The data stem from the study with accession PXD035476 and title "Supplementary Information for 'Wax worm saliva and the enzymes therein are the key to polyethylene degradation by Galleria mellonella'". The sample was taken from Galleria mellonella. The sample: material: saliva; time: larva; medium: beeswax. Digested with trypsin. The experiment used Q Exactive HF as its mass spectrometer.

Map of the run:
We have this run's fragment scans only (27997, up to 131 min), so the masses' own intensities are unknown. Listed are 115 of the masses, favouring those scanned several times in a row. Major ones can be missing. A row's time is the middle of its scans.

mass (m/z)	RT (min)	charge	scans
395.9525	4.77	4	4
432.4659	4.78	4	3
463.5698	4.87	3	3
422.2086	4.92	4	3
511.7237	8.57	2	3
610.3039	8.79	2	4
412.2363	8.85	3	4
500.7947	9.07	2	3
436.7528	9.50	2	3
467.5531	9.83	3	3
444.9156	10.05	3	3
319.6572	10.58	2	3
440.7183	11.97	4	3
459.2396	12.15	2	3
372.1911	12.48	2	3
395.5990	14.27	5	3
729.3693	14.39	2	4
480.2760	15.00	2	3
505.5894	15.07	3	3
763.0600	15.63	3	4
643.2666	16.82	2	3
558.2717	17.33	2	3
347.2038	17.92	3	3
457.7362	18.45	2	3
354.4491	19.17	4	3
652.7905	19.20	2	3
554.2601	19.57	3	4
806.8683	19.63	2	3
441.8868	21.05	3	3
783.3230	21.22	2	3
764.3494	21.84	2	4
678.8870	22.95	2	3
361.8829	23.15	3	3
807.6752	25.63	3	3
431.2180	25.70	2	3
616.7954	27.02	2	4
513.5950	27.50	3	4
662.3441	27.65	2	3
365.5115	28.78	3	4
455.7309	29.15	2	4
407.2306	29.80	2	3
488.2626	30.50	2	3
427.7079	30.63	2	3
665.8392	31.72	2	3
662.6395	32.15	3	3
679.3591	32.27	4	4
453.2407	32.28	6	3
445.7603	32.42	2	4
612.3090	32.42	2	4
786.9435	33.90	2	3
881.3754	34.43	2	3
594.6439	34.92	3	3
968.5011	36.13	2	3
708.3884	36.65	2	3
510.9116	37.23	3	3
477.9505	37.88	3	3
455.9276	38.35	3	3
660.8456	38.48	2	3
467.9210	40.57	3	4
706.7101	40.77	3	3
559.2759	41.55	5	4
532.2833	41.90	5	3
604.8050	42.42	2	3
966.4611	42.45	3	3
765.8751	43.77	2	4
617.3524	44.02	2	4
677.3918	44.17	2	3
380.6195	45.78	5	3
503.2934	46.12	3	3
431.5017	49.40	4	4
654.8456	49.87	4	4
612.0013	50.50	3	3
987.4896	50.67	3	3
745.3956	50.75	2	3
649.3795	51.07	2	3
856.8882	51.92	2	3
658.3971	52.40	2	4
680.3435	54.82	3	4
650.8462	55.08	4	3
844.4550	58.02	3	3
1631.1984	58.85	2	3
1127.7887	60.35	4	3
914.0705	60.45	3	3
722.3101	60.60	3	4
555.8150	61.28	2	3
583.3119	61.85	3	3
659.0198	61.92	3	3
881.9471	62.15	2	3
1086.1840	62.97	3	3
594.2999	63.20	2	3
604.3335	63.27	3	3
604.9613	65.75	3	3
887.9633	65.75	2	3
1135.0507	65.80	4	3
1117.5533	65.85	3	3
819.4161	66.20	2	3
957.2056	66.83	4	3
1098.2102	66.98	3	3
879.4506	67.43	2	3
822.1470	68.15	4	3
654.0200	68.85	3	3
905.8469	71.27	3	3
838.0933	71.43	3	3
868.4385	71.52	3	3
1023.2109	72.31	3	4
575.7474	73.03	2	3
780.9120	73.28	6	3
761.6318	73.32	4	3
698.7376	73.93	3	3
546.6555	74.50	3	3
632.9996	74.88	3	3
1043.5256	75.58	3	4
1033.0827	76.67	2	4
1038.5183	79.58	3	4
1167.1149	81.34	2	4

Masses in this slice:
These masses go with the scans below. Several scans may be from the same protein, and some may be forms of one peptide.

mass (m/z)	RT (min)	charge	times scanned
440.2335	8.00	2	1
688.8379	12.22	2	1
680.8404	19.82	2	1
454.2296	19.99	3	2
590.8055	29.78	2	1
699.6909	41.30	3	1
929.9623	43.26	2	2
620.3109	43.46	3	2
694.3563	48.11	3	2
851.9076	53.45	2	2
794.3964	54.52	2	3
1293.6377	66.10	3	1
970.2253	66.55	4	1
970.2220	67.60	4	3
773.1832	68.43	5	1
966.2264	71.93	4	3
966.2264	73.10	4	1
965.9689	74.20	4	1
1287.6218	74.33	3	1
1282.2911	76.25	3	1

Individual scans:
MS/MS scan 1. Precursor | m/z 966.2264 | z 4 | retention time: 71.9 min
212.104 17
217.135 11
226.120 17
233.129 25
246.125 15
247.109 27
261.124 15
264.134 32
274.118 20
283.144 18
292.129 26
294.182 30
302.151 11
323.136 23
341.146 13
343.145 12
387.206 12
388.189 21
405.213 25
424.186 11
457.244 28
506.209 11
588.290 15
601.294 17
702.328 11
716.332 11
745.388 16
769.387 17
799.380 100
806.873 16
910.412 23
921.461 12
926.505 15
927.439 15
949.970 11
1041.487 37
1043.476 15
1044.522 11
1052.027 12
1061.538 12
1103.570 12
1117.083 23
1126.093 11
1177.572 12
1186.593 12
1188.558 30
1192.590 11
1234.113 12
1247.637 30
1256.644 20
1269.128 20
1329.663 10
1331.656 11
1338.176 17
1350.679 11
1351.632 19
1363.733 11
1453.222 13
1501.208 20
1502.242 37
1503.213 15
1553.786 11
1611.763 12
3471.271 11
Top hit: QYIVDNKPFGYPFDRPVTLPYYFNQPNMYFK
Match confidence: very likely, 90%
From: Arylphorin (LOC113516268, Q24995)
Fragment ions: internal PN at 212.104, internal QP at 226.120, internal YP-CO at 233.129, internal YP at 261.124, a2+ at 264.134, b2-H2O+ at 274.118, b2+ at 292.129, y2+ at 294.182, internal PFG at 302.151, internal PNM at 343.145, b3-H2O+ at 387.206, b3-NH3+ at 388.189, b3+ at 405.213, internal PYY at 424.186, y3+ at 457.244, internal PNMY at 506.209, y4+ at 588.290, b5-H2O+ at 601.294, y5+ at 702.328, b6-NH3+ at 716.332, y6+ at 799.380, y7-NH3+ at 910.412, y7+ at 927.439, y8+ at 1041.487, b19-H2O++ at 1117.083, b19++ at 1126.093, y9+ at 1188.558, b21-NH3++ at 1247.637, y20++ at 1269.128, y10+ at 1351.632, y24++ at 1501.208

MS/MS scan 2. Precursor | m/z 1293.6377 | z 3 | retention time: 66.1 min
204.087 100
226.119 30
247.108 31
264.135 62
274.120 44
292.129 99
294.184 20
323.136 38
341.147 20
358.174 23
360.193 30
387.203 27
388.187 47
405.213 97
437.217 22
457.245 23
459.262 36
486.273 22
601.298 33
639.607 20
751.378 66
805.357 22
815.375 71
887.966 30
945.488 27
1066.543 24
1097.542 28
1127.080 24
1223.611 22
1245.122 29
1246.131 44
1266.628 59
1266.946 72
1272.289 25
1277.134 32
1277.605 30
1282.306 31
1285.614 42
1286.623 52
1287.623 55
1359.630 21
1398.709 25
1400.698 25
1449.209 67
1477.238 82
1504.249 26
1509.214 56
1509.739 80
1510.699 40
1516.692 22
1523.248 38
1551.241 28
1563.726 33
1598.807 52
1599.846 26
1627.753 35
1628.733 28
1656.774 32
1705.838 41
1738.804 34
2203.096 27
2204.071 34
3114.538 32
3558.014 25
Top hit: QYIVDNKPFGYPFDRPVTLPYYFNQPNM(+15.99)YFK as its M+1 isotope
Match confidence: very likely, 85%
From: Arylphorin (LOC113516268, Q24995)
Fragment ions: a2+ at 264.135, b2-H2O+ at 274.120, b2+ at 292.129, y2+ at 294.184, internal DNK at 358.174, b3-H2O+ at 387.203, b3-NH3+ at 388.187, b3+ at 405.213, y3+ at 457.245, b4-H2O+ at 486.273, b5-H2O+ at 601.298, y6-CH4SO+ at 751.378, y6+ at 815.375, y17++ at 1097.542, prec-NH3+++ at 1287.623, y24++ at 1509.214, b25-H2O++ at 1523.248, y12-CH4SO+ at 1563.726

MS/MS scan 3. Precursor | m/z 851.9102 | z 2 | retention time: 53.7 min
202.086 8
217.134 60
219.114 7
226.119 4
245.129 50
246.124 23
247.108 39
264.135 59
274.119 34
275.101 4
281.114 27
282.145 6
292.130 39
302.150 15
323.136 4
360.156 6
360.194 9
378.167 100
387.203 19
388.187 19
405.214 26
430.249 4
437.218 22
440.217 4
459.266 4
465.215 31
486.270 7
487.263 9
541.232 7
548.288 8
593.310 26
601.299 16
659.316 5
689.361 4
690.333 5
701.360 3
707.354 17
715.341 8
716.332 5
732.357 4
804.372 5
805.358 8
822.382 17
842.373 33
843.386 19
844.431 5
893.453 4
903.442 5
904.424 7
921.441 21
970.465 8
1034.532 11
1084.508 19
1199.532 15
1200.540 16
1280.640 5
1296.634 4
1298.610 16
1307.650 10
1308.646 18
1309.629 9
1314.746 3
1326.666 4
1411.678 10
Top hit: QYIVDNKPFGYPFD
Match confidence: near certain, 99%
From: Arylphorin (LOC113516268, Q24995)
Fragment ions: internal PF-CO at 217.134, internal PF at 245.129, a2+ at 264.135, b2-H2O+ at 274.119, b2-NH3+ at 275.101, y2+ at 281.114, b2+ at 292.130, internal PFG at 302.150, y3-H2O+ at 360.156, y3+ at 378.167, b3-H2O+ at 387.203, b3-NH3+ at 388.187, b3+ at 405.214, internal KPFG at 430.249, internal PFGY at 465.215, b4-H2O+ at 486.270, b4-NH3+ at 487.263, y4+ at 541.232, b5-H2O+ at 601.299, b6-H2O+ at 715.341, b6-NH3+ at 716.332, y7+ at 842.373, prec-NH3++ at 843.386, b7-NH3+ at 844.431, y8+ at 970.465, y9+ at 1084.508, y10+ at 1199.532, y10+ iso1 at 1200.540, y11+ at 1298.610, b11-H2O+ at 1307.650, b11-NH3+ at 1308.646, y12+ at 1411.678

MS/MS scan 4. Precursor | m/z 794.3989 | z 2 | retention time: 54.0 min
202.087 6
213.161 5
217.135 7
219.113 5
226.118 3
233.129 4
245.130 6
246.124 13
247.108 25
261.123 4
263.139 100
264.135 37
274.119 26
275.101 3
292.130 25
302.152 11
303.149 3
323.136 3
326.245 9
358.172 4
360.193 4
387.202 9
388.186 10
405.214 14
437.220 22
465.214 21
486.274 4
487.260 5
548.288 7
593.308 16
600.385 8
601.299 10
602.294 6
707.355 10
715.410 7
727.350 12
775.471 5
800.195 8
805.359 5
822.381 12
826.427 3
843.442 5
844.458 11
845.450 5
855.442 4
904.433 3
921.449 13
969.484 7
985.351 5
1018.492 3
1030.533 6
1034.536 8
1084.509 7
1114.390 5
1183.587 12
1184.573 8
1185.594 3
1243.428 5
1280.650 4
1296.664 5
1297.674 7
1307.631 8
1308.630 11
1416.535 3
Against scan 3, this peptide measures about 115.02 Da lighter. Shared peaks include that scan's b2+ and b3+. Moved by the same mass: scan 3's y3+ to 263.139 (y2+ here), y7+ to 727.350 (y6+ here), y8+ to 855.442 (y7+ here), y9+ to 969.484 (y8+ here), y10+ to 1084.509 (y9+ here).
Top hit: QYIVDNKPFGYPF
Match confidence: near certain, 99%
From: Arylphorin (LOC113516268, Q24995)
Fragment ions: internal IV at 213.161, internal YP-CO at 233.129, y2-H2O+ at 245.130, internal YP at 261.123, y2+ at 263.139, a2+ at 264.135, b2-H2O+ at 274.119, b2-NH3+ at 275.101, b2+ at 292.130, internal PFG at 302.152, internal DNK at 358.172, b3-H2O+ at 387.202, b3-NH3+ at 388.186, b3+ at 405.214, y4-H2O+ at 465.214, b4-H2O+ at 486.274, b4-NH3+ at 487.260, b5-H2O+ at 601.299, y6+ at 727.350, b7-H2O+ at 843.442, y7+ at 855.442, y8+ at 969.484, y9+ at 1084.509, y10+ at 1183.587, y11+ at 1296.664, y11+ iso1 at 1297.674, b11-NH3+ at 1308.630

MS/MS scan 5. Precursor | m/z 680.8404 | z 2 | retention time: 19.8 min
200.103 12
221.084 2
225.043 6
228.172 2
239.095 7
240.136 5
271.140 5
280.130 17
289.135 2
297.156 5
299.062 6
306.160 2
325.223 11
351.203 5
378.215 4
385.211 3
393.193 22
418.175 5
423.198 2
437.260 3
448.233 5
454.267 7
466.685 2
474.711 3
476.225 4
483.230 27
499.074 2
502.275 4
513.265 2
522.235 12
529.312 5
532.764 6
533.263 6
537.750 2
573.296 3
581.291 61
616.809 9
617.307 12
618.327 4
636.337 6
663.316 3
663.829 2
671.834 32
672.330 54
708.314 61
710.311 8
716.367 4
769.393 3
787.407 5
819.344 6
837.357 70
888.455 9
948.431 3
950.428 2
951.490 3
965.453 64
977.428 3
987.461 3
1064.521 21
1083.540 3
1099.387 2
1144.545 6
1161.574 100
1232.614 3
Top hit: QAPVKEWESMR
Match confidence: near certain, 99%
From: Arylphorin (LOC113516268, Q24995)
Fragment ions: b2+ at 200.103, internal VK at 228.172, b3-NH3+ at 280.130, y2-NH3+ at 289.135, b3+ at 297.156, y2+ at 306.160, internal PVK at 325.223, b4-H2O+ at 378.215, y3+ at 393.193, internal PVKE at 454.267, y7++ at 483.230, y4+ at 522.235, y8++ at 532.764, y8++ iso1 at 533.263, y9++ at 581.291, y10++ at 616.809, y10++ iso1 at 617.307, b6-NH3+ at 636.337, prec-H2O++ at 671.834, prec-NH3++ at 672.330, y5+ at 708.314, internal PVKEWE at 769.393, y6-H2O+ at 819.344, y6+ at 837.357, y7-NH3+ at 948.431, y7+ at 965.453, y8+ at 1064.521, y9-NH3+ at 1144.545, y9+ at 1161.574, y10+ at 1232.614

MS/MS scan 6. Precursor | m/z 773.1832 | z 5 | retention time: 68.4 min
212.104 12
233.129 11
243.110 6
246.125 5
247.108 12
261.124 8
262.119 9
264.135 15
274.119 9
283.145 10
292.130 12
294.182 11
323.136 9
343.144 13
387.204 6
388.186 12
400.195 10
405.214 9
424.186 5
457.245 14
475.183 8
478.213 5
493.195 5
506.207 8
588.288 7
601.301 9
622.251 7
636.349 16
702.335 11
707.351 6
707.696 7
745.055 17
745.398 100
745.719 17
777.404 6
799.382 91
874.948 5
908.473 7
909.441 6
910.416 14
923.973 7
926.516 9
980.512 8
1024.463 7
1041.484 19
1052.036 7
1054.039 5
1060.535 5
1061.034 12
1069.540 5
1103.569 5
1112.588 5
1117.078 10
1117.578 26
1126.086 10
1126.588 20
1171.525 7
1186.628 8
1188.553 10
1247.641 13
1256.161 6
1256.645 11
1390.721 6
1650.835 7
The same neutral mass as scan 1, in a different charge state, but 4 min earlier. Recurring here: that scan's b19++, y2+, y3+, y4+, y5+, y6+, y8+ and y9+.
Top hit: QYIVDNKPFGYPFDRPVTLPYYFNQPNMYFK
Match confidence: very likely, 90%
From: Arylphorin (LOC113516268, Q24995)
Fragment ions: internal PN at 212.104, internal YP-CO at 233.129, internal NQ at 243.110, internal YP at 261.124, internal FN at 262.119, a2+ at 264.135, b2-H2O+ at 274.119, b2+ at 292.130, y2+ at 294.182, internal PNM at 343.144, b3-H2O+ at 387.204, b3-NH3+ at 388.186, y6++ at 400.195, b3+ at 405.214, internal PYY at 424.186, y3+ at 457.245, internal PNMY at 506.207, y4+ at 588.288, b5-H2O+ at 601.301, y5+ at 702.335, y6+ at 799.382, y7-NH3+ at 910.416, y8-NH3+ at 1024.463, y8+ at 1041.484, b18-H2O++ at 1060.535, b18-NH3++ at 1061.034, b18++ at 1069.540, b19-H2O++ at 1117.078, b19-NH3++ at 1117.578, b19++ at 1126.086, b19++ iso1 at 1126.588, y9-NH3+ at 1171.525, y9+ at 1188.553

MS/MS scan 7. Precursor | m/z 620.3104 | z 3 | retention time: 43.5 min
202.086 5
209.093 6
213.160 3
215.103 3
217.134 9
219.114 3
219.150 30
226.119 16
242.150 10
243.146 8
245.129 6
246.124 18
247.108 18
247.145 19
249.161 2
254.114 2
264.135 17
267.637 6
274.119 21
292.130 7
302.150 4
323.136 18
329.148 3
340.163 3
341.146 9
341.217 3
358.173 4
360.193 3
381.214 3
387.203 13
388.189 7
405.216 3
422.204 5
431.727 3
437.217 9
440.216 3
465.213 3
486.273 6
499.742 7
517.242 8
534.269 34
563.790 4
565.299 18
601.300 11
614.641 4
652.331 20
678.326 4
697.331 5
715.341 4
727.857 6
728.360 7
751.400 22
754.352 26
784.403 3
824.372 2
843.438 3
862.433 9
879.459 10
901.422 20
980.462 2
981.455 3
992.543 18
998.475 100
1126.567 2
Compared with scan 3, the neutral mass is about 156.10 Da heavier. The peaks in common include that scan's b2+ and b3+. Moved by the same mass: that scan's y2+ to 437.217 (y3+ here), y3+ to 534.269 (y4+ here), y4+ to 697.331 (y5+ here), y7+ to 998.475 (y8+ here), y8+ to 1126.567 (y9+ here).
Top hit: QYIVDNKPFGYPFDR
Match confidence: near certain, 99%
From: Arylphorin (LOC113516268, Q24995)
Fragment ions: internal IV at 213.160, internal VD at 215.103, internal PF-CO at 217.134, y3++ at 219.114, internal NK at 243.146, internal PF at 245.129, a2+ at 264.135, y4++ at 267.637, b2-H2O+ at 274.119, b2+ at 292.130, internal PFG at 302.150, internal VDN at 329.148, y5-H2O++ at 340.163, internal DNK at 358.173, b3-H2O+ at 387.203, b3-NH3+ at 388.189, b3+ at 405.216, y3+ at 437.217, internal PFGY at 465.213, b4-H2O+ at 486.273, y8++ at 499.742, y4-NH3+ at 517.242, y4+ at 534.269, y9++ at 563.790, b5-H2O+ at 601.300, prec-NH3+++ at 614.641, y11++ at 678.326, y5+ at 697.331, b6-H2O+ at 715.341, y12++ at 727.857, y12++ iso1 at 728.360, y6+ at 754.352, y13++ at 784.403, b7-H2O+ at 843.438, y7+ at 901.422, y8-H2O+ at 980.462, y8-NH3+ at 981.455, y8+ at 998.475, y9+ at 1126.567

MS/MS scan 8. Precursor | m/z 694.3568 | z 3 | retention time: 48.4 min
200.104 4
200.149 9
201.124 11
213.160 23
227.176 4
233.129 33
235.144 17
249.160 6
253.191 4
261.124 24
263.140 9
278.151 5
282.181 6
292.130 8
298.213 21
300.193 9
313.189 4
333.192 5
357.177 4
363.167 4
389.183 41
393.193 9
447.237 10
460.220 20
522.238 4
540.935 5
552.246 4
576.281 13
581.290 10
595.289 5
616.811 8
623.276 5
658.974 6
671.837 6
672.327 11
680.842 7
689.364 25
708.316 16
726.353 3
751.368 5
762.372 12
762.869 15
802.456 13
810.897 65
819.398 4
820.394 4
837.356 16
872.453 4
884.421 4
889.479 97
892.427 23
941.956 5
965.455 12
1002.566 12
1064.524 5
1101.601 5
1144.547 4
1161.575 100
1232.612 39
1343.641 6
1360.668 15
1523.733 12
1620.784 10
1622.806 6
Compared with scan 5, the neutral mass is about 720.38 Da heavier. Recurring here: that scan's y5+, y6+, y7+, y8+, y9+, y9++, y10+ and y10++.
Top hit: VVVYPYQAPVKEWESMR
Match confidence: near certain, 99%
From: Arylphorin (LOC113516268, Q24995)
Fragment ions: internal QA at 200.104, internal YP-CO at 233.129, internal VY-CO at 235.144, internal YP at 261.124, internal VY at 263.140, internal YQ at 292.130, b3+ at 298.213, internal YQA at 363.167, internal PYQ at 389.183, y3+ at 393.193, internal PYQA at 460.220, y4+ at 522.238, internal YPYQ at 552.246, y9++ at 581.290, y14+++ at 595.289, y10++ at 616.811, y11-H2O++ at 671.837, y11-NH3++ at 672.327, y11++ at 680.842, y5+ at 708.316, y12++ at 762.372, y12++ iso1 at 762.869, y13++ at 810.897, y6+ at 837.356, y14++ at 892.427, y15++ at 941.956, y7+ at 965.455, y8+ at 1064.524, y9-NH3+ at 1144.547, y9+ at 1161.575, y10+ at 1232.612, y11-NH3+ at 1343.641, y11+ at 1360.668, y12+ at 1523.733, y13+ at 1620.784

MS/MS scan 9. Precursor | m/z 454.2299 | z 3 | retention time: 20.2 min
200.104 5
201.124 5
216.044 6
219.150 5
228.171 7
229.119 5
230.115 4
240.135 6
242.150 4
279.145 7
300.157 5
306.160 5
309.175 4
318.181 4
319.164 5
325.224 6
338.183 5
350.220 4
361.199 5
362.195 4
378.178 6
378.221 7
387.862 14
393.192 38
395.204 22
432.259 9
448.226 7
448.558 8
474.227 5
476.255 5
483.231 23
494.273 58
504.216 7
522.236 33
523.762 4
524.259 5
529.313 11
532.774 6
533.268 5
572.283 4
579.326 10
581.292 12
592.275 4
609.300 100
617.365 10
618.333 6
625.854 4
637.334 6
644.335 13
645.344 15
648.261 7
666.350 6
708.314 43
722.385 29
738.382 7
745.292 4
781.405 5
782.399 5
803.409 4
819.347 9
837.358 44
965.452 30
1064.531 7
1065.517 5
Same neutral mass as scan 5, in a different charge state and at about the same time. The peaks in common include scan 5's y3+, y4+, y5+, y6+, y7+, y7++, y8+ and y9++.
Top hit: QAPVKEWESMR
Match confidence: near certain, 99%
From: Arylphorin (LOC113516268, Q24995)
Fragment ions: b2+ at 200.104, internal VK at 228.171, b3-H2O+ at 279.145, y2+ at 306.160, b6-H2O++ at 318.181, internal PVK at 325.224, y9+++ at 387.862, y3+ at 393.192, prec-H2O+++ at 448.226, prec-NH3+++ at 448.558, y7-H2O++ at 474.227, y7++ at 483.231, y4+ at 522.236, y8-H2O++ at 523.762, y9-H2O++ at 572.283, y9++ at 581.292, y5+ at 708.314, y6-H2O+ at 819.347, y6+ at 837.358, y7+ at 965.452, y8+ at 1064.531

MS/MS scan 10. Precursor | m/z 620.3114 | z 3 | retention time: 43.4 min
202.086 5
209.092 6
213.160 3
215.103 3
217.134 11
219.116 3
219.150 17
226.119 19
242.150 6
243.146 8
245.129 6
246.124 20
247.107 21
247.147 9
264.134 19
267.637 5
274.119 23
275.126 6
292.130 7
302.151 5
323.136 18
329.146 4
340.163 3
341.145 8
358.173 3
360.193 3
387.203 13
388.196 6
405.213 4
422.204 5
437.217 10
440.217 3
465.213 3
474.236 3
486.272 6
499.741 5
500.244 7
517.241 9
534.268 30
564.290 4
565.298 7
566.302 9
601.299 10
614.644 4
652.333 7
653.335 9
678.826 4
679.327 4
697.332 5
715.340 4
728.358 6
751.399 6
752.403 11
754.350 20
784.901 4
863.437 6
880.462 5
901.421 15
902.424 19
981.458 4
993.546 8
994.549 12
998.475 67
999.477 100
The same precursor as scan 7 and at about the same time. The peaks in common include scan 7's y3+, y4+, y4++, y5+, y6+, y7+, y8+ and y8++.
Top hit: QYIVDNKPFGYPFDR
Match confidence: near certain, 99%
From: Arylphorin (LOC113516268, Q24995)
Fragment ions: a2+ at 264.134, y4++ at 267.637, b2-H2O+ at 274.119, b2+ at 292.130, internal PFG at 302.151, internal VDN at 329.146, y5-H2O++ at 340.163, internal DNK at 358.173, b3-H2O+ at 387.203, b3+ at 405.213, y3+ at 437.217, internal PFGY at 465.213, b4-H2O+ at 486.272, y8++ at 499.741, y4-NH3+ at 517.241, y4+ at 534.268, b5-H2O+ at 601.299, y5-H2O+ at 679.327, y5+ at 697.332, b6-H2O+ at 715.340, y6+ at 754.350, y7+ at 901.421, y8+ at 998.475

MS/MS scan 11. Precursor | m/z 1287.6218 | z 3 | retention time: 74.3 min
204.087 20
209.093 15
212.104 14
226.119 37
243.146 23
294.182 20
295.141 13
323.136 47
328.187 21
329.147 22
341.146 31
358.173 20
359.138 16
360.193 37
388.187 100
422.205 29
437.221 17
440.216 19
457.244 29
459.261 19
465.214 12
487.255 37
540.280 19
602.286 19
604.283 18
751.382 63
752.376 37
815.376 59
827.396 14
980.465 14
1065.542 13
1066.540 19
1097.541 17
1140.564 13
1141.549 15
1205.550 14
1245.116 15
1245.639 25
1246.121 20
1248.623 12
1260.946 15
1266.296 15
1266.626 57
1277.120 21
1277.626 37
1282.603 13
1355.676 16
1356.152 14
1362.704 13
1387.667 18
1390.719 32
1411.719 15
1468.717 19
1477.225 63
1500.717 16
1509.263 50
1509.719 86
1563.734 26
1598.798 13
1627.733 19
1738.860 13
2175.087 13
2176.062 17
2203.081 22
Top hit: (-17.03)-QYIVDNKPFGYPFDRPVTLPYYFNQPNM(+15.99)YFK
Match confidence: very likely, 90%
From: Arylphorin (LOC113516268, Q24995)
Fragment ions: y2+ at 294.182, internal IVD at 328.187, internal VDN at 329.147, internal DNK at 358.173, internal PNM(+15.99) at 359.138, a3+ at 360.193, b3+ at 388.187, y3-NH3+ at 440.216, y3+ at 457.244, a4+ at 459.261, internal PFGY at 465.214, b4+ at 487.255, y4-CH4SO+ at 540.280, b5+ at 602.286, y4+ at 604.283, y6-CH4SO+ at 751.382, y6+ at 815.376, b7-NH3+ at 827.396, y17-CH4SO++ at 1065.542, y17++ at 1097.541, y20-CH4SO++ at 1245.116, prec-CH4SO+++ at 1266.296, prec-CH4SO+++ iso1 at 1266.626, y20++ at 1277.120, y20++ iso1 at 1277.626, b12-H2O+ at 1387.667, y24-NH3++ at 1500.717, b26-NH3++ at 1563.734, y12+ at 1627.733, y17-H2O+ at 2176.062

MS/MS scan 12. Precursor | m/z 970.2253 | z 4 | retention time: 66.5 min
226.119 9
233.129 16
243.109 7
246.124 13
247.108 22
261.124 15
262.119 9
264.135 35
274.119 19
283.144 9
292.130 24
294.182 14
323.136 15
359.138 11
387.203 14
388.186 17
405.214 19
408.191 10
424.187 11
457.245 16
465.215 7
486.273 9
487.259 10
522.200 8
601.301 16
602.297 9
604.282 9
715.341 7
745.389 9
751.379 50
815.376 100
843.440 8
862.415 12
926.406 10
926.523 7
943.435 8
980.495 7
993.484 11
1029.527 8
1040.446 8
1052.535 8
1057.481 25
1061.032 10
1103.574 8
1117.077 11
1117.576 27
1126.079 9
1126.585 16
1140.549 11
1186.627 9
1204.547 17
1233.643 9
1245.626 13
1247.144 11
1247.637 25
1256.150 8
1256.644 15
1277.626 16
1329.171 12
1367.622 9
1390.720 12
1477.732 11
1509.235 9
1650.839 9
Compared with scan 6, this peptide measures about 15.99 Da heavier. Shared peaks include that scan's b2+, b3+, b19++, y2+ and y3+. Shifted by that mass, divided by the ion's charge: that scan's y4+ to 604.282, y6+ to 815.376, y6++ to 408.191, y8+ to 1057.481, y9+ to 1204.547.
Top hit: QYIVDNKPFGYPFDRPVTLPYYFNQPNM(+15.99)YFK
Match confidence: very likely, 90%
From: Arylphorin (LOC113516268, Q24995)
Fragment ions: internal QP at 226.119, internal YP-CO at 233.129, internal NQ at 243.109, internal YP at 261.124, internal FN at 262.119, a2+ at 264.135, b2-H2O+ at 274.119, b2+ at 292.130, y2+ at 294.182, internal PNM(+15.99) at 359.138, b3-H2O+ at 387.203, b3-NH3+ at 388.186, b3+ at 405.214, y6++ at 408.191, internal PYY at 424.187, y3+ at 457.245, internal PFGY at 465.215, b4-H2O+ at 486.273, b4-NH3+ at 487.259, internal PNM(+15.99)Y at 522.200, b5-H2O+ at 601.301, y4+ at 604.282, b6-H2O+ at 715.341, y6-CH4SO+ at 751.379, y6+ at 815.376, b7-H2O+ at 843.440, y7-NH3+ at 926.406, y7+ at 943.435, y8-CH4SO+ at 993.484, y8-NH3+ at 1040.446, y8+ at 1057.481, b18-NH3++ at 1061.032, b19-H2O++ at 1117.077, b19-NH3++ at 1117.576, b19++ at 1126.079, b19++ iso1 at 1126.585, y9-CH4SO+ at 1140.549, y9+ at 1204.547, b21-H2O++ at 1247.144, b21-NH3++ at 1247.637, b21++ at 1256.150, b21++ iso1 at 1256.644, b22-NH3++ at 1329.171, y10+ at 1367.622, y24++ at 1509.235

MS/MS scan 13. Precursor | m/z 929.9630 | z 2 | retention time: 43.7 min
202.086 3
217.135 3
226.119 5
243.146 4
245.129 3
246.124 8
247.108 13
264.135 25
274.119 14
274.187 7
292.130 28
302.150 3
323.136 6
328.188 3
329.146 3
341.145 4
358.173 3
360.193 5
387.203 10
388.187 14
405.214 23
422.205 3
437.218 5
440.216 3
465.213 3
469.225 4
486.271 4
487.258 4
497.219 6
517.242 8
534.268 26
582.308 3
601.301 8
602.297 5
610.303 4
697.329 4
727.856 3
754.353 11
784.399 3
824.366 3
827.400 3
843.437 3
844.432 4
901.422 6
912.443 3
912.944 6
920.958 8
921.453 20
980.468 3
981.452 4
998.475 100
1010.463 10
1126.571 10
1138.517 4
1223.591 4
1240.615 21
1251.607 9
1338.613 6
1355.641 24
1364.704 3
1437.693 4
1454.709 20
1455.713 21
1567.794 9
Same neutral mass as scan 10, in a different charge state and at about the same time. Recurring here: that scan's b2+, b3+, y3+, y4+, y5+, y6+, y7+ and y8+.
Top hit: QYIVDNKPFGYPFDR
Match confidence: near certain, 99%
From: Arylphorin (LOC113516268, Q24995)
Fragment ions: internal PF-CO at 217.135, internal NK at 243.146, internal PF at 245.129, a2+ at 264.135, b2-H2O+ at 274.119, b2+ at 292.130, internal PFG at 302.150, internal IVD at 328.188, internal VDN at 329.146, internal DNK at 358.173, b3-H2O+ at 387.203, b3-NH3+ at 388.187, b3+ at 405.214, y3+ at 437.218, internal PFGY at 465.213, b4-H2O+ at 486.271, b4-NH3+ at 487.258, y4-NH3+ at 517.242, y4+ at 534.268, b5-H2O+ at 601.301, y5+ at 697.329, y12++ at 727.856, y6+ at 754.353, y13++ at 784.399, b7-H2O+ at 843.437, y7+ at 901.422, prec-H2O++ at 920.958, prec-NH3++ at 921.453, y8-H2O+ at 980.468, y8-NH3+ at 981.452, y8+ at 998.475, y9+ at 1126.571, y10-NH3+ at 1223.591, y10+ at 1240.615, y11-NH3+ at 1338.613, y11+ at 1355.641, y12-NH3+ at 1437.693, y12+ at 1454.709, y12+ iso1 at 1455.713, y13+ at 1567.794

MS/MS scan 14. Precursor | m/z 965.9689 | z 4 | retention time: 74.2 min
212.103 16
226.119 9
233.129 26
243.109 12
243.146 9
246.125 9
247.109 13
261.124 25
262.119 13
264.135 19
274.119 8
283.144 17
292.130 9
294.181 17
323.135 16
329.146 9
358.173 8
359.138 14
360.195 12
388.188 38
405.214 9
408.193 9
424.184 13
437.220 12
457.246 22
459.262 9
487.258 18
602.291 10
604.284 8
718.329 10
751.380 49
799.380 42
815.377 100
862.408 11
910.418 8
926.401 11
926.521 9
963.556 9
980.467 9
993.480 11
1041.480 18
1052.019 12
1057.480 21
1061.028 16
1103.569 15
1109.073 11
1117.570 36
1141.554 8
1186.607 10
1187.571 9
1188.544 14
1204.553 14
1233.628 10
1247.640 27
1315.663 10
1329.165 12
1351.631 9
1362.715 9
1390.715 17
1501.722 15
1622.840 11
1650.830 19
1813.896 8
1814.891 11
Same neutral mass as scan 11, at another charge and at about the same time. Recurring here: that scan's b3+, b4+, b5+, y2+, y3+, y4+ and y6+.
Top hit: (-17.03)-QYIVDNKPFGYPFDRPVTLPYYFNQPNM(+15.99)YFK
Match confidence: very likely, 90%
From: Arylphorin (LOC113516268, Q24995)
Fragment ions: internal PN at 212.103, internal QP at 226.119, internal YP-CO at 233.129, internal NQ at 243.109, internal NK at 243.146, a2+ at 247.109, internal YP at 261.124, internal FN at 262.119, y2+ at 294.181, internal VDN at 329.146, internal DNK at 358.173, internal PNM(+15.99) at 359.138, a3+ at 360.195, b3+ at 388.188, y6++ at 408.193, y3+ at 457.246, a4+ at 459.262, b4+ at 487.258, b5+ at 602.291, y4+ at 604.284, y5+ at 718.329, y6-CH4SO+ at 751.380, y6+ at 815.377, y13-NH3++ at 862.408, y7-NH3+ at 926.401, y8-CH4SO+ at 993.480, b18-H2O++ at 1052.019, y8+ at 1057.480, b18++ at 1061.028, b19-NH3++ at 1109.073, b19++ at 1117.570, y9+ at 1204.553, b21++ at 1247.640, b22++ at 1329.165

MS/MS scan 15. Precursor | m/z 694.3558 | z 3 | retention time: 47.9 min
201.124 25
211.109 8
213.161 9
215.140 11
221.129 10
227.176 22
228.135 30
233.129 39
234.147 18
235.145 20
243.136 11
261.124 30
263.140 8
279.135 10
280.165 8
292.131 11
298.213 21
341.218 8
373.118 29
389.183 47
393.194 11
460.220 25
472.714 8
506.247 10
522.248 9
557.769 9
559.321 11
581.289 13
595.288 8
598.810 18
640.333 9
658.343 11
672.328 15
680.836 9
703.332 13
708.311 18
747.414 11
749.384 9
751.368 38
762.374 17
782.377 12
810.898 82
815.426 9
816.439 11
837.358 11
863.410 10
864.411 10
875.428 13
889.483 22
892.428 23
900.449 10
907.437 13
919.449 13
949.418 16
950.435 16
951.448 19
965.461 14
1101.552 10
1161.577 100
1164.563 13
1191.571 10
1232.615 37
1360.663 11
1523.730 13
The same precursor as scan 8. Recurring here: that scan's y10+, y11+, y11++, y12+, y12++, y13++, y14++ and y14+++.
Top hit: VVVYPYQAPVKEWESMR
Match confidence: near certain, 99%
From: Arylphorin (LOC113516268, Q24995)
Fragment ions: b3+ at 298.213, internal PYQ at 389.183, y3+ at 393.194, internal PYQA at 460.220, y9++ at 581.289, y14+++ at 595.288, y11-NH3++ at 672.328, y11++ at 680.836, y5+ at 708.311, y12++ at 762.374, y13++ at 810.898, y6+ at 837.358, y14++ at 892.428, y7+ at 965.461, y9+ at 1161.577, y10+ at 1232.615, y11+ at 1360.663, y12+ at 1523.730

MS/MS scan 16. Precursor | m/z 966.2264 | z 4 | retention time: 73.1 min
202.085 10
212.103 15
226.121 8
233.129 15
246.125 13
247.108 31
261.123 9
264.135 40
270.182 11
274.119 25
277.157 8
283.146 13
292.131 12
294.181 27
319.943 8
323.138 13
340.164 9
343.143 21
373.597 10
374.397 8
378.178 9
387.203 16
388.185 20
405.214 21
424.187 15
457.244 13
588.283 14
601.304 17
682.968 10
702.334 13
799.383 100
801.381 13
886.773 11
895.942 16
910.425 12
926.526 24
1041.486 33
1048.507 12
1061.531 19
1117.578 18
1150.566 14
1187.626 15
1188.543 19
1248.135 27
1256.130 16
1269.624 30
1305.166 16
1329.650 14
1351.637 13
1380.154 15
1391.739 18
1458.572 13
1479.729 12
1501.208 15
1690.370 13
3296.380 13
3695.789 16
Same precursor as scan 1. Shared peaks include that scan's y3+, y4+, y5+, y6+, y8+, y9+, y10+ and y24++.
Top hit: QYIVDNKPFGYPFDRPVTLPYYFNQPNMYFK
Match confidence: very likely, 90%
From: Arylphorin (LOC113516268, Q24995)
Fragment ions: internal PN at 212.103, internal QP at 226.121, internal YP-CO at 233.129, internal YP at 261.123, a2+ at 264.135, b2-H2O+ at 274.119, y2-NH3+ at 277.157, b2+ at 292.131, y2+ at 294.181, internal NQP at 340.164, internal PNM at 343.143, b3-H2O+ at 387.203, b3-NH3+ at 388.185, b3+ at 405.214, internal PYY at 424.187, y3+ at 457.244, y4+ at 588.283, b5-H2O+ at 601.304, y5+ at 702.334, y6+ at 799.383, y7-NH3+ at 910.425, y8+ at 1041.486, b19-NH3++ at 1117.578, y9+ at 1188.543, b21++ at 1256.130, y10+ at 1351.637, y24++ at 1501.208

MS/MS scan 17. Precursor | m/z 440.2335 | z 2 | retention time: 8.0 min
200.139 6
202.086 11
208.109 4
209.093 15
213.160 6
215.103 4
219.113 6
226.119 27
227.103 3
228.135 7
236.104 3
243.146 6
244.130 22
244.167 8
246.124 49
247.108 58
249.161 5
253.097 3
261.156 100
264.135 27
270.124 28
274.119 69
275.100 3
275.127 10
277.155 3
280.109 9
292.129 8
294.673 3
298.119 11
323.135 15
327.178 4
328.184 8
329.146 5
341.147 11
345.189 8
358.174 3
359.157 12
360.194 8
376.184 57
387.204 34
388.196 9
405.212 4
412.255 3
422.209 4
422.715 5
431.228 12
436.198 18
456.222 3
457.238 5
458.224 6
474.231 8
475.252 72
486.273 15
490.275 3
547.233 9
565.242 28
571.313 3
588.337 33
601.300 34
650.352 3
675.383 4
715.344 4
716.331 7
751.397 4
Relative to scan 4, the neutral mass is about 708.33 Da lighter. Shared peaks include scan 4's b2+ and b3+. Shifted by that mass: scan 4's y8+ to 261.156 (y2+ here), y9+ to 376.184 (y3+ here), y10+ to 475.252 (y4+ here), y11+ to 588.337 (y5+ here).
Top hit: QYIVDNK
Match confidence: near certain, 99%
From: Arylphorin (LOC113516268, Q24995)
Fragment ions: internal IV at 213.160, internal VD at 215.103, y2-H2O+ at 243.146, y2-NH3+ at 244.130, internal YI-CO at 249.161, y2+ at 261.156, a2+ at 264.135, b2-H2O+ at 274.119, b2-NH3+ at 275.100, internal YI at 277.155, b2+ at 292.129, y5++ at 294.673, internal VDN at 329.146, y3-H2O+ at 358.174, y3-NH3+ at 359.157, y3+ at 376.184, b3-H2O+ at 387.204, b3+ at 405.212, prec-H2O++ at 431.228, y4-H2O+ at 457.238, y4-NH3+ at 458.224, y4+ at 475.252, b4-H2O+ at 486.273, y5-NH3+ at 571.313, y5+ at 588.337, b5-H2O+ at 601.300, b6-H2O+ at 715.344, b6-NH3+ at 716.331, y6+ at 751.397

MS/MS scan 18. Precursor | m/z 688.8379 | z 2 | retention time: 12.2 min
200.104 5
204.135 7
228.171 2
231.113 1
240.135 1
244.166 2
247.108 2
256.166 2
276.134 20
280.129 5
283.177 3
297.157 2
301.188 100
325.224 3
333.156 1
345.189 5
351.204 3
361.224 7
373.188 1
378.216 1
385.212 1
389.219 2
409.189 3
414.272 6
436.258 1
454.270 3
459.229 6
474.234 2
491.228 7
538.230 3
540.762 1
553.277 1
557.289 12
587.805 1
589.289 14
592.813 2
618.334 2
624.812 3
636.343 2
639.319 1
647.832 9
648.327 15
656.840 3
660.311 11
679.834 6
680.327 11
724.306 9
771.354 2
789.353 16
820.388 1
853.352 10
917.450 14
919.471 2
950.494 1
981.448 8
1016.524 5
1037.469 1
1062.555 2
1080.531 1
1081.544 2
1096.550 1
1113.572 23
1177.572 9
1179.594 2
Compared with scan 9, the neutral mass is about 15.99 Da heavier. The peaks in common include that scan's b2+. Shifted by that mass: scan 9's y3+ to 409.189, y4+ to 538.230, y5+ to 724.306, y6+ to 853.352, y7+ to 981.448.
Top hit: QAPVKEWESM(+15.99)R
Match confidence: near certain, 99%
From: Arylphorin (LOC113516268, Q24995)
Fragment ions: b2+ at 200.104, b3-NH3+ at 280.129, b3+ at 297.157, internal PVK at 325.224, y3-CH4SO+ at 345.189, b4-H2O+ at 378.216, y3+ at 409.189, internal PVKE at 454.270, y7-CH4SO++ at 459.229, y4-CH4SO+ at 474.234, y7++ at 491.228, y4+ at 538.230, y8++ at 540.762, y9-CH4SO++ at 557.289, y9++ at 589.289, y10++ at 624.812, b6-NH3+ at 636.343, prec-CH4SO++ at 656.840, y5-CH4SO+ at 660.311, prec-H2O++ at 679.834, prec-NH3++ at 680.327, y5+ at 724.306, y6-CH4SO+ at 789.353, y6+ at 853.352, y7-CH4SO+ at 917.450, y7+ at 981.448, y8-CH4SO+ at 1016.524, y9-CH4SO+ at 1113.572, y9+ at 1177.572

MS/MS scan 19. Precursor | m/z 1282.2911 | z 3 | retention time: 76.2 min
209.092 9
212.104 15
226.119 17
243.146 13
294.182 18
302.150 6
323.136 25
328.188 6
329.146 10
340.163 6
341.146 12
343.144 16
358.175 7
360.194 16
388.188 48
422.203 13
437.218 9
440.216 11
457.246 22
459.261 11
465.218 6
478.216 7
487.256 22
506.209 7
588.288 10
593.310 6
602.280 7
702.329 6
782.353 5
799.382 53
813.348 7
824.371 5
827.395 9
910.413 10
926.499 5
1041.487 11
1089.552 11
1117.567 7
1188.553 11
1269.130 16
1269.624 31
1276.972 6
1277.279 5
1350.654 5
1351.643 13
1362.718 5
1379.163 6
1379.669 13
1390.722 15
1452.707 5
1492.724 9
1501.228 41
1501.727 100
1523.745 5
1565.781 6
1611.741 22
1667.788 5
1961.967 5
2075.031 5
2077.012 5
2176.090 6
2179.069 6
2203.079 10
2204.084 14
Against scan 11, this peptide measures about 15.99 Da lighter. Shared peaks include that scan's b3+, b4+, b5+, y2+ and y3+. Shifted by that mass, divided by the ion's charge: that scan's y4+ to 588.288, y6+ to 799.382, y12+ to 1611.741, y17++ to 1089.552, y20++ to 1269.130.
Top hit: (-17.03)-QYIVDNKPFGYPFDRPVTLPYYFNQPNMYFK
Match confidence: near certain, 99%
From: Arylphorin (LOC113516268, Q24995)
Fragment ions: internal PN at 212.104, internal QP at 226.119, internal NK at 243.146, y2+ at 294.182, internal PFG at 302.150, internal IVD at 328.188, internal VDN at 329.146, internal NQP at 340.163, internal PNM at 343.144, internal DNK at 358.175, a3+ at 360.194, b3+ at 388.188, y3-NH3+ at 440.216, y3+ at 457.246, a4+ at 459.261, internal PFGY at 465.218, b4+ at 487.256, internal PNMY at 506.209, y4+ at 588.288, b5+ at 602.280, y5+ at 702.329, y6-NH3+ at 782.353, y6+ at 799.382, b7-NH3+ at 827.395, y7-NH3+ at 910.413, y8+ at 1041.487, y17++ at 1089.552, b19++ at 1117.567, y9+ at 1188.553, y20++ at 1269.130, y20++ iso1 at 1269.624, y21++ at 1350.654, y22++ at 1379.163, y22++ iso1 at 1379.669, y23++ at 1452.707, y24-NH3++ at 1492.724, y24++ at 1501.228, y24++ iso1 at 1501.727, b25++ at 1523.745, y12+ at 1611.741, b14+ at 1667.788

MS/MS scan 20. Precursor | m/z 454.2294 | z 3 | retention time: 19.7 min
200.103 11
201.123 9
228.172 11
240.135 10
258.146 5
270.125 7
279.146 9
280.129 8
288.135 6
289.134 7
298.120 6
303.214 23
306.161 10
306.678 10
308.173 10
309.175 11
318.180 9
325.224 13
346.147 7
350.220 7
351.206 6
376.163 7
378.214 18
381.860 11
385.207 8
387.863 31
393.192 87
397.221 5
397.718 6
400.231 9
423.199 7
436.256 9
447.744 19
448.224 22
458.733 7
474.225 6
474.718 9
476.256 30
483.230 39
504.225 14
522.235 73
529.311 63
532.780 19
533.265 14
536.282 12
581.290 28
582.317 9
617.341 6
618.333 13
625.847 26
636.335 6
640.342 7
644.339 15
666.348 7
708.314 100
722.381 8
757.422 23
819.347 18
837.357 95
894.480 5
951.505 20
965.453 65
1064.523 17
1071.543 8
The same neutral mass as scan 5, in a different charge state and at about the same time. Shared peaks include that scan's y3+, y4+, y5+, y6+, y7+, y7++, y8+ and y9++.
Top hit: QAPVKEWESMR
Match confidence: near certain, 99%
From: Arylphorin (LOC113516268, Q24995)
Fragment ions: b2+ at 200.103, internal VK at 228.172, internal KE-H2O at 240.135, internal KE at 258.146, b3-H2O+ at 279.146, b3-NH3+ at 280.129, y2-NH3+ at 289.134, y2+ at 306.161, b6-H2O++ at 318.180, internal PVK at 325.224, y5-NH3++ at 346.147, y3-NH3+ at 376.163, b4-H2O+ at 378.214, y9+++ at 387.863, y3+ at 393.192, prec-H2O+++ at 448.224, y7-H2O++ at 474.225, y7-NH3++ at 474.718, y7++ at 483.230, y4-H2O+ at 504.225, y4+ at 522.235, y9++ at 581.290, b6-NH3+ at 636.335, internal PVKEW at 640.342, y5+ at 708.314, y6-H2O+ at 819.347, y6+ at 837.357, y7+ at 965.453, y8+ at 1064.523

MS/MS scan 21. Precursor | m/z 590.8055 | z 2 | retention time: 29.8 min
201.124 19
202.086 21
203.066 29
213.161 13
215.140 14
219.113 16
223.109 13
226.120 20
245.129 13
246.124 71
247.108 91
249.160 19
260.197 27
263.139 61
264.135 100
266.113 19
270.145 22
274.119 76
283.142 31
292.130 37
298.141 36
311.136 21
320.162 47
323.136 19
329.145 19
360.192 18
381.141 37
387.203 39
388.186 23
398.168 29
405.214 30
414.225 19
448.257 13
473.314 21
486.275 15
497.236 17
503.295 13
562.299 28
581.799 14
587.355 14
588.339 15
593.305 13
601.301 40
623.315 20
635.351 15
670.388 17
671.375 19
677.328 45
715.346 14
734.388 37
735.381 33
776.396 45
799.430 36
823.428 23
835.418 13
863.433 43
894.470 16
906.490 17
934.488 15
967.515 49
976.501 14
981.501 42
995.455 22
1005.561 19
Compared with scan 17, this peptide measures about 301.14 Da heavier. The peaks in common include scan 17's b2+ and b3+. Moved by the same mass: scan 17's y2+ to 562.299 (y5+ here), y3+ to 677.328 (y6+ here), y4+ to 776.396 (y7+ here).
Top hit: QYIVDNKPFG
Match confidence: near certain, 99%
From: Arylphorin (LOC113516268, Q24995)
Fragment ions: y2+ at 223.109, a2+ at 264.135, b2-H2O+ at 274.119, b2+ at 292.130, y3+ at 320.162, internal VDN at 329.145, b3-H2O+ at 387.203, b3-NH3+ at 388.186, b3+ at 405.214, y4+ at 448.257, b4-H2O+ at 486.275, y5+ at 562.299, prec-H2O++ at 581.799, b5-H2O+ at 601.301, y6+ at 677.328, b6-H2O+ at 715.346, y7+ at 776.396

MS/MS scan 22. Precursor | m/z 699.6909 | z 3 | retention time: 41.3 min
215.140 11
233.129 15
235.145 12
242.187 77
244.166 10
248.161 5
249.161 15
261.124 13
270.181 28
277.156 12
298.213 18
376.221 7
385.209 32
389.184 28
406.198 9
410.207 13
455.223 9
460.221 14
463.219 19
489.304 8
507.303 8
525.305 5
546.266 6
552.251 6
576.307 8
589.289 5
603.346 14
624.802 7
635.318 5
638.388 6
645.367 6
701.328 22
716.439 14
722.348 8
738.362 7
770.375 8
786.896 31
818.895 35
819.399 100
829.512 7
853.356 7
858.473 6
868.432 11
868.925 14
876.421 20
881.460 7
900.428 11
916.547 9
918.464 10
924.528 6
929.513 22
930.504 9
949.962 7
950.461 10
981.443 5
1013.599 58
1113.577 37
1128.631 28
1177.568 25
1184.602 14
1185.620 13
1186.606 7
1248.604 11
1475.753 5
Relative to scan 8, this peptide measures about 16.00 Da heavier. Shared peaks include scan 8's b3+. Shifted by that mass, divided by the ion's charge: that scan's y6+ to 853.356, y7+ to 981.443, y9+ to 1177.568, y9++ to 589.289, y10+ to 1248.604.
Top hit: VVVYPYQAPVKEWESM(+15.99)R
Match confidence: very likely, 90%
From: Arylphorin (LOC113516268, Q24995)
Fragment ions: b3+ at 298.213, y9++ at 589.289, y10++ at 624.802, y12++ at 770.375, y13-CH4SO++ at 786.896, y13++ at 818.895, y6+ at 853.356, y14-CH4SO++ at 868.432, y14++ at 900.428, y15++ at 949.962, y15++ iso1 at 950.461, y7+ at 981.443, y9-CH4SO+ at 1113.577, y9+ at 1177.568, y10-CH4SO+ at 1184.602, y10+ at 1248.604

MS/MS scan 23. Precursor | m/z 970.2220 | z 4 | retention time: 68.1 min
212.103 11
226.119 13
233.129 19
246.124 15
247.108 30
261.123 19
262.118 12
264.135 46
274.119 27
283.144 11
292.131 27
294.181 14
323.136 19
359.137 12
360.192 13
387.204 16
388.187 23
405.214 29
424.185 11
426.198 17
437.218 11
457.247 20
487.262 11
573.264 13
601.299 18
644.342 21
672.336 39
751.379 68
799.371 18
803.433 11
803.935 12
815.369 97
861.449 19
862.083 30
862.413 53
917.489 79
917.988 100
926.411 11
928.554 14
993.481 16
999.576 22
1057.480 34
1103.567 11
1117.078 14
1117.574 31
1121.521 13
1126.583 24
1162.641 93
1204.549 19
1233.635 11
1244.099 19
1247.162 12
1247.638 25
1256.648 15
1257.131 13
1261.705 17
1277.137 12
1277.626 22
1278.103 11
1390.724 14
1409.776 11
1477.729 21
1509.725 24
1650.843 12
The same precursor as scan 12, but 2 min later. Recurring here: scan 12's b2+, b3+, y2+, y3+, y8+ and y9+.
Top hit: QYIVDNKPFGYPFDRPVTLPYYFNQPNM(+15.99)YFK
Match confidence: very likely, 90%
From: Arylphorin (LOC113516268, Q24995)
Fragment ions: a2+ at 264.135, b2-H2O+ at 274.119, b2+ at 292.131, y2+ at 294.181, internal PNM(+15.99) at 359.137, b3-H2O+ at 387.204, b3-NH3+ at 388.187, b3+ at 405.214, internal PYY at 424.185, y3+ at 457.247, b4-NH3+ at 487.262, b5-H2O+ at 601.299, y6-CH4SO+ at 751.379, b7+ at 861.449, y7-NH3+ at 926.411, y8-CH4SO+ at 993.481, y8+ at 1057.480, b19-H2O++ at 1117.078, b19-NH3++ at 1117.574, y9+ at 1204.549, b21-NH3++ at 1247.638

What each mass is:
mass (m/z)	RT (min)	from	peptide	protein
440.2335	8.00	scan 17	QYIVDNK	LOC113516268
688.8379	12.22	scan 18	QAPVKEWESM(+15.99)R	LOC113516268
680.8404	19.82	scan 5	QAPVKEWESMR	LOC113516268
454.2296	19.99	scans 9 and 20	QAPVKEWESMR	LOC113516268
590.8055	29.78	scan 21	QYIVDNKPFG	LOC113516268
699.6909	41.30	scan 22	VVVYPYQAPVKEWESM(+15.99)R	LOC113516268
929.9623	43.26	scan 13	QYIVDNKPFGYPFDR	LOC113516268
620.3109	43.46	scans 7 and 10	QYIVDNKPFGYPFDR	LOC113516268
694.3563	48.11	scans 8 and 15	VVVYPYQAPVKEWESMR	LOC113516268
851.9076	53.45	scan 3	QYIVDNKPFGYPFD	LOC113516268
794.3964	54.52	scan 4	QYIVDNKPFGYPF	LOC113516268
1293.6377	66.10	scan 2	QYIVDNKPFGYPFDRPVTLPYYFNQPNM(+15.99)YFK as its M+1 isotope	LOC113516268
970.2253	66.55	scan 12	QYIVDNKPFGYPFDRPVTLPYYFNQPNM(+15.99)YFK	LOC113516268
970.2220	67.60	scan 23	QYIVDNKPFGYPFDRPVTLPYYFNQPNM(+15.99)YFK	LOC113516268
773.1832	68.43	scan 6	QYIVDNKPFGYPFDRPVTLPYYFNQPNMYFK	LOC113516268
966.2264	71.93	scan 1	QYIVDNKPFGYPFDRPVTLPYYFNQPNMYFK	LOC113516268
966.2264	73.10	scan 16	QYIVDNKPFGYPFDRPVTLPYYFNQPNMYFK	LOC113516268
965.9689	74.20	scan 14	(-17.03)-QYIVDNKPFGYPFDRPVTLPYYFNQPNM(+15.99)YFK	LOC113516268
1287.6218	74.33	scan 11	(-17.03)-QYIVDNKPFGYPFDRPVTLPYYFNQPNM(+15.99)YFK	LOC113516268
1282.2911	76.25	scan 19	(-17.03)-QYIVDNKPFGYPFDRPVTLPYYFNQPNMYFK	LOC113516268

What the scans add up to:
- Scans 1, 2, 3, 4, 5, 6, 7, 8, 9, 10, 11, 12, 13, 14, 15, 16, 17, 18, 19, 20, 21, 22 and 23: 8 peptides of Arylphorin (LOC113516268, Q24995). These scans cover residues 629-676 of its 702 residues.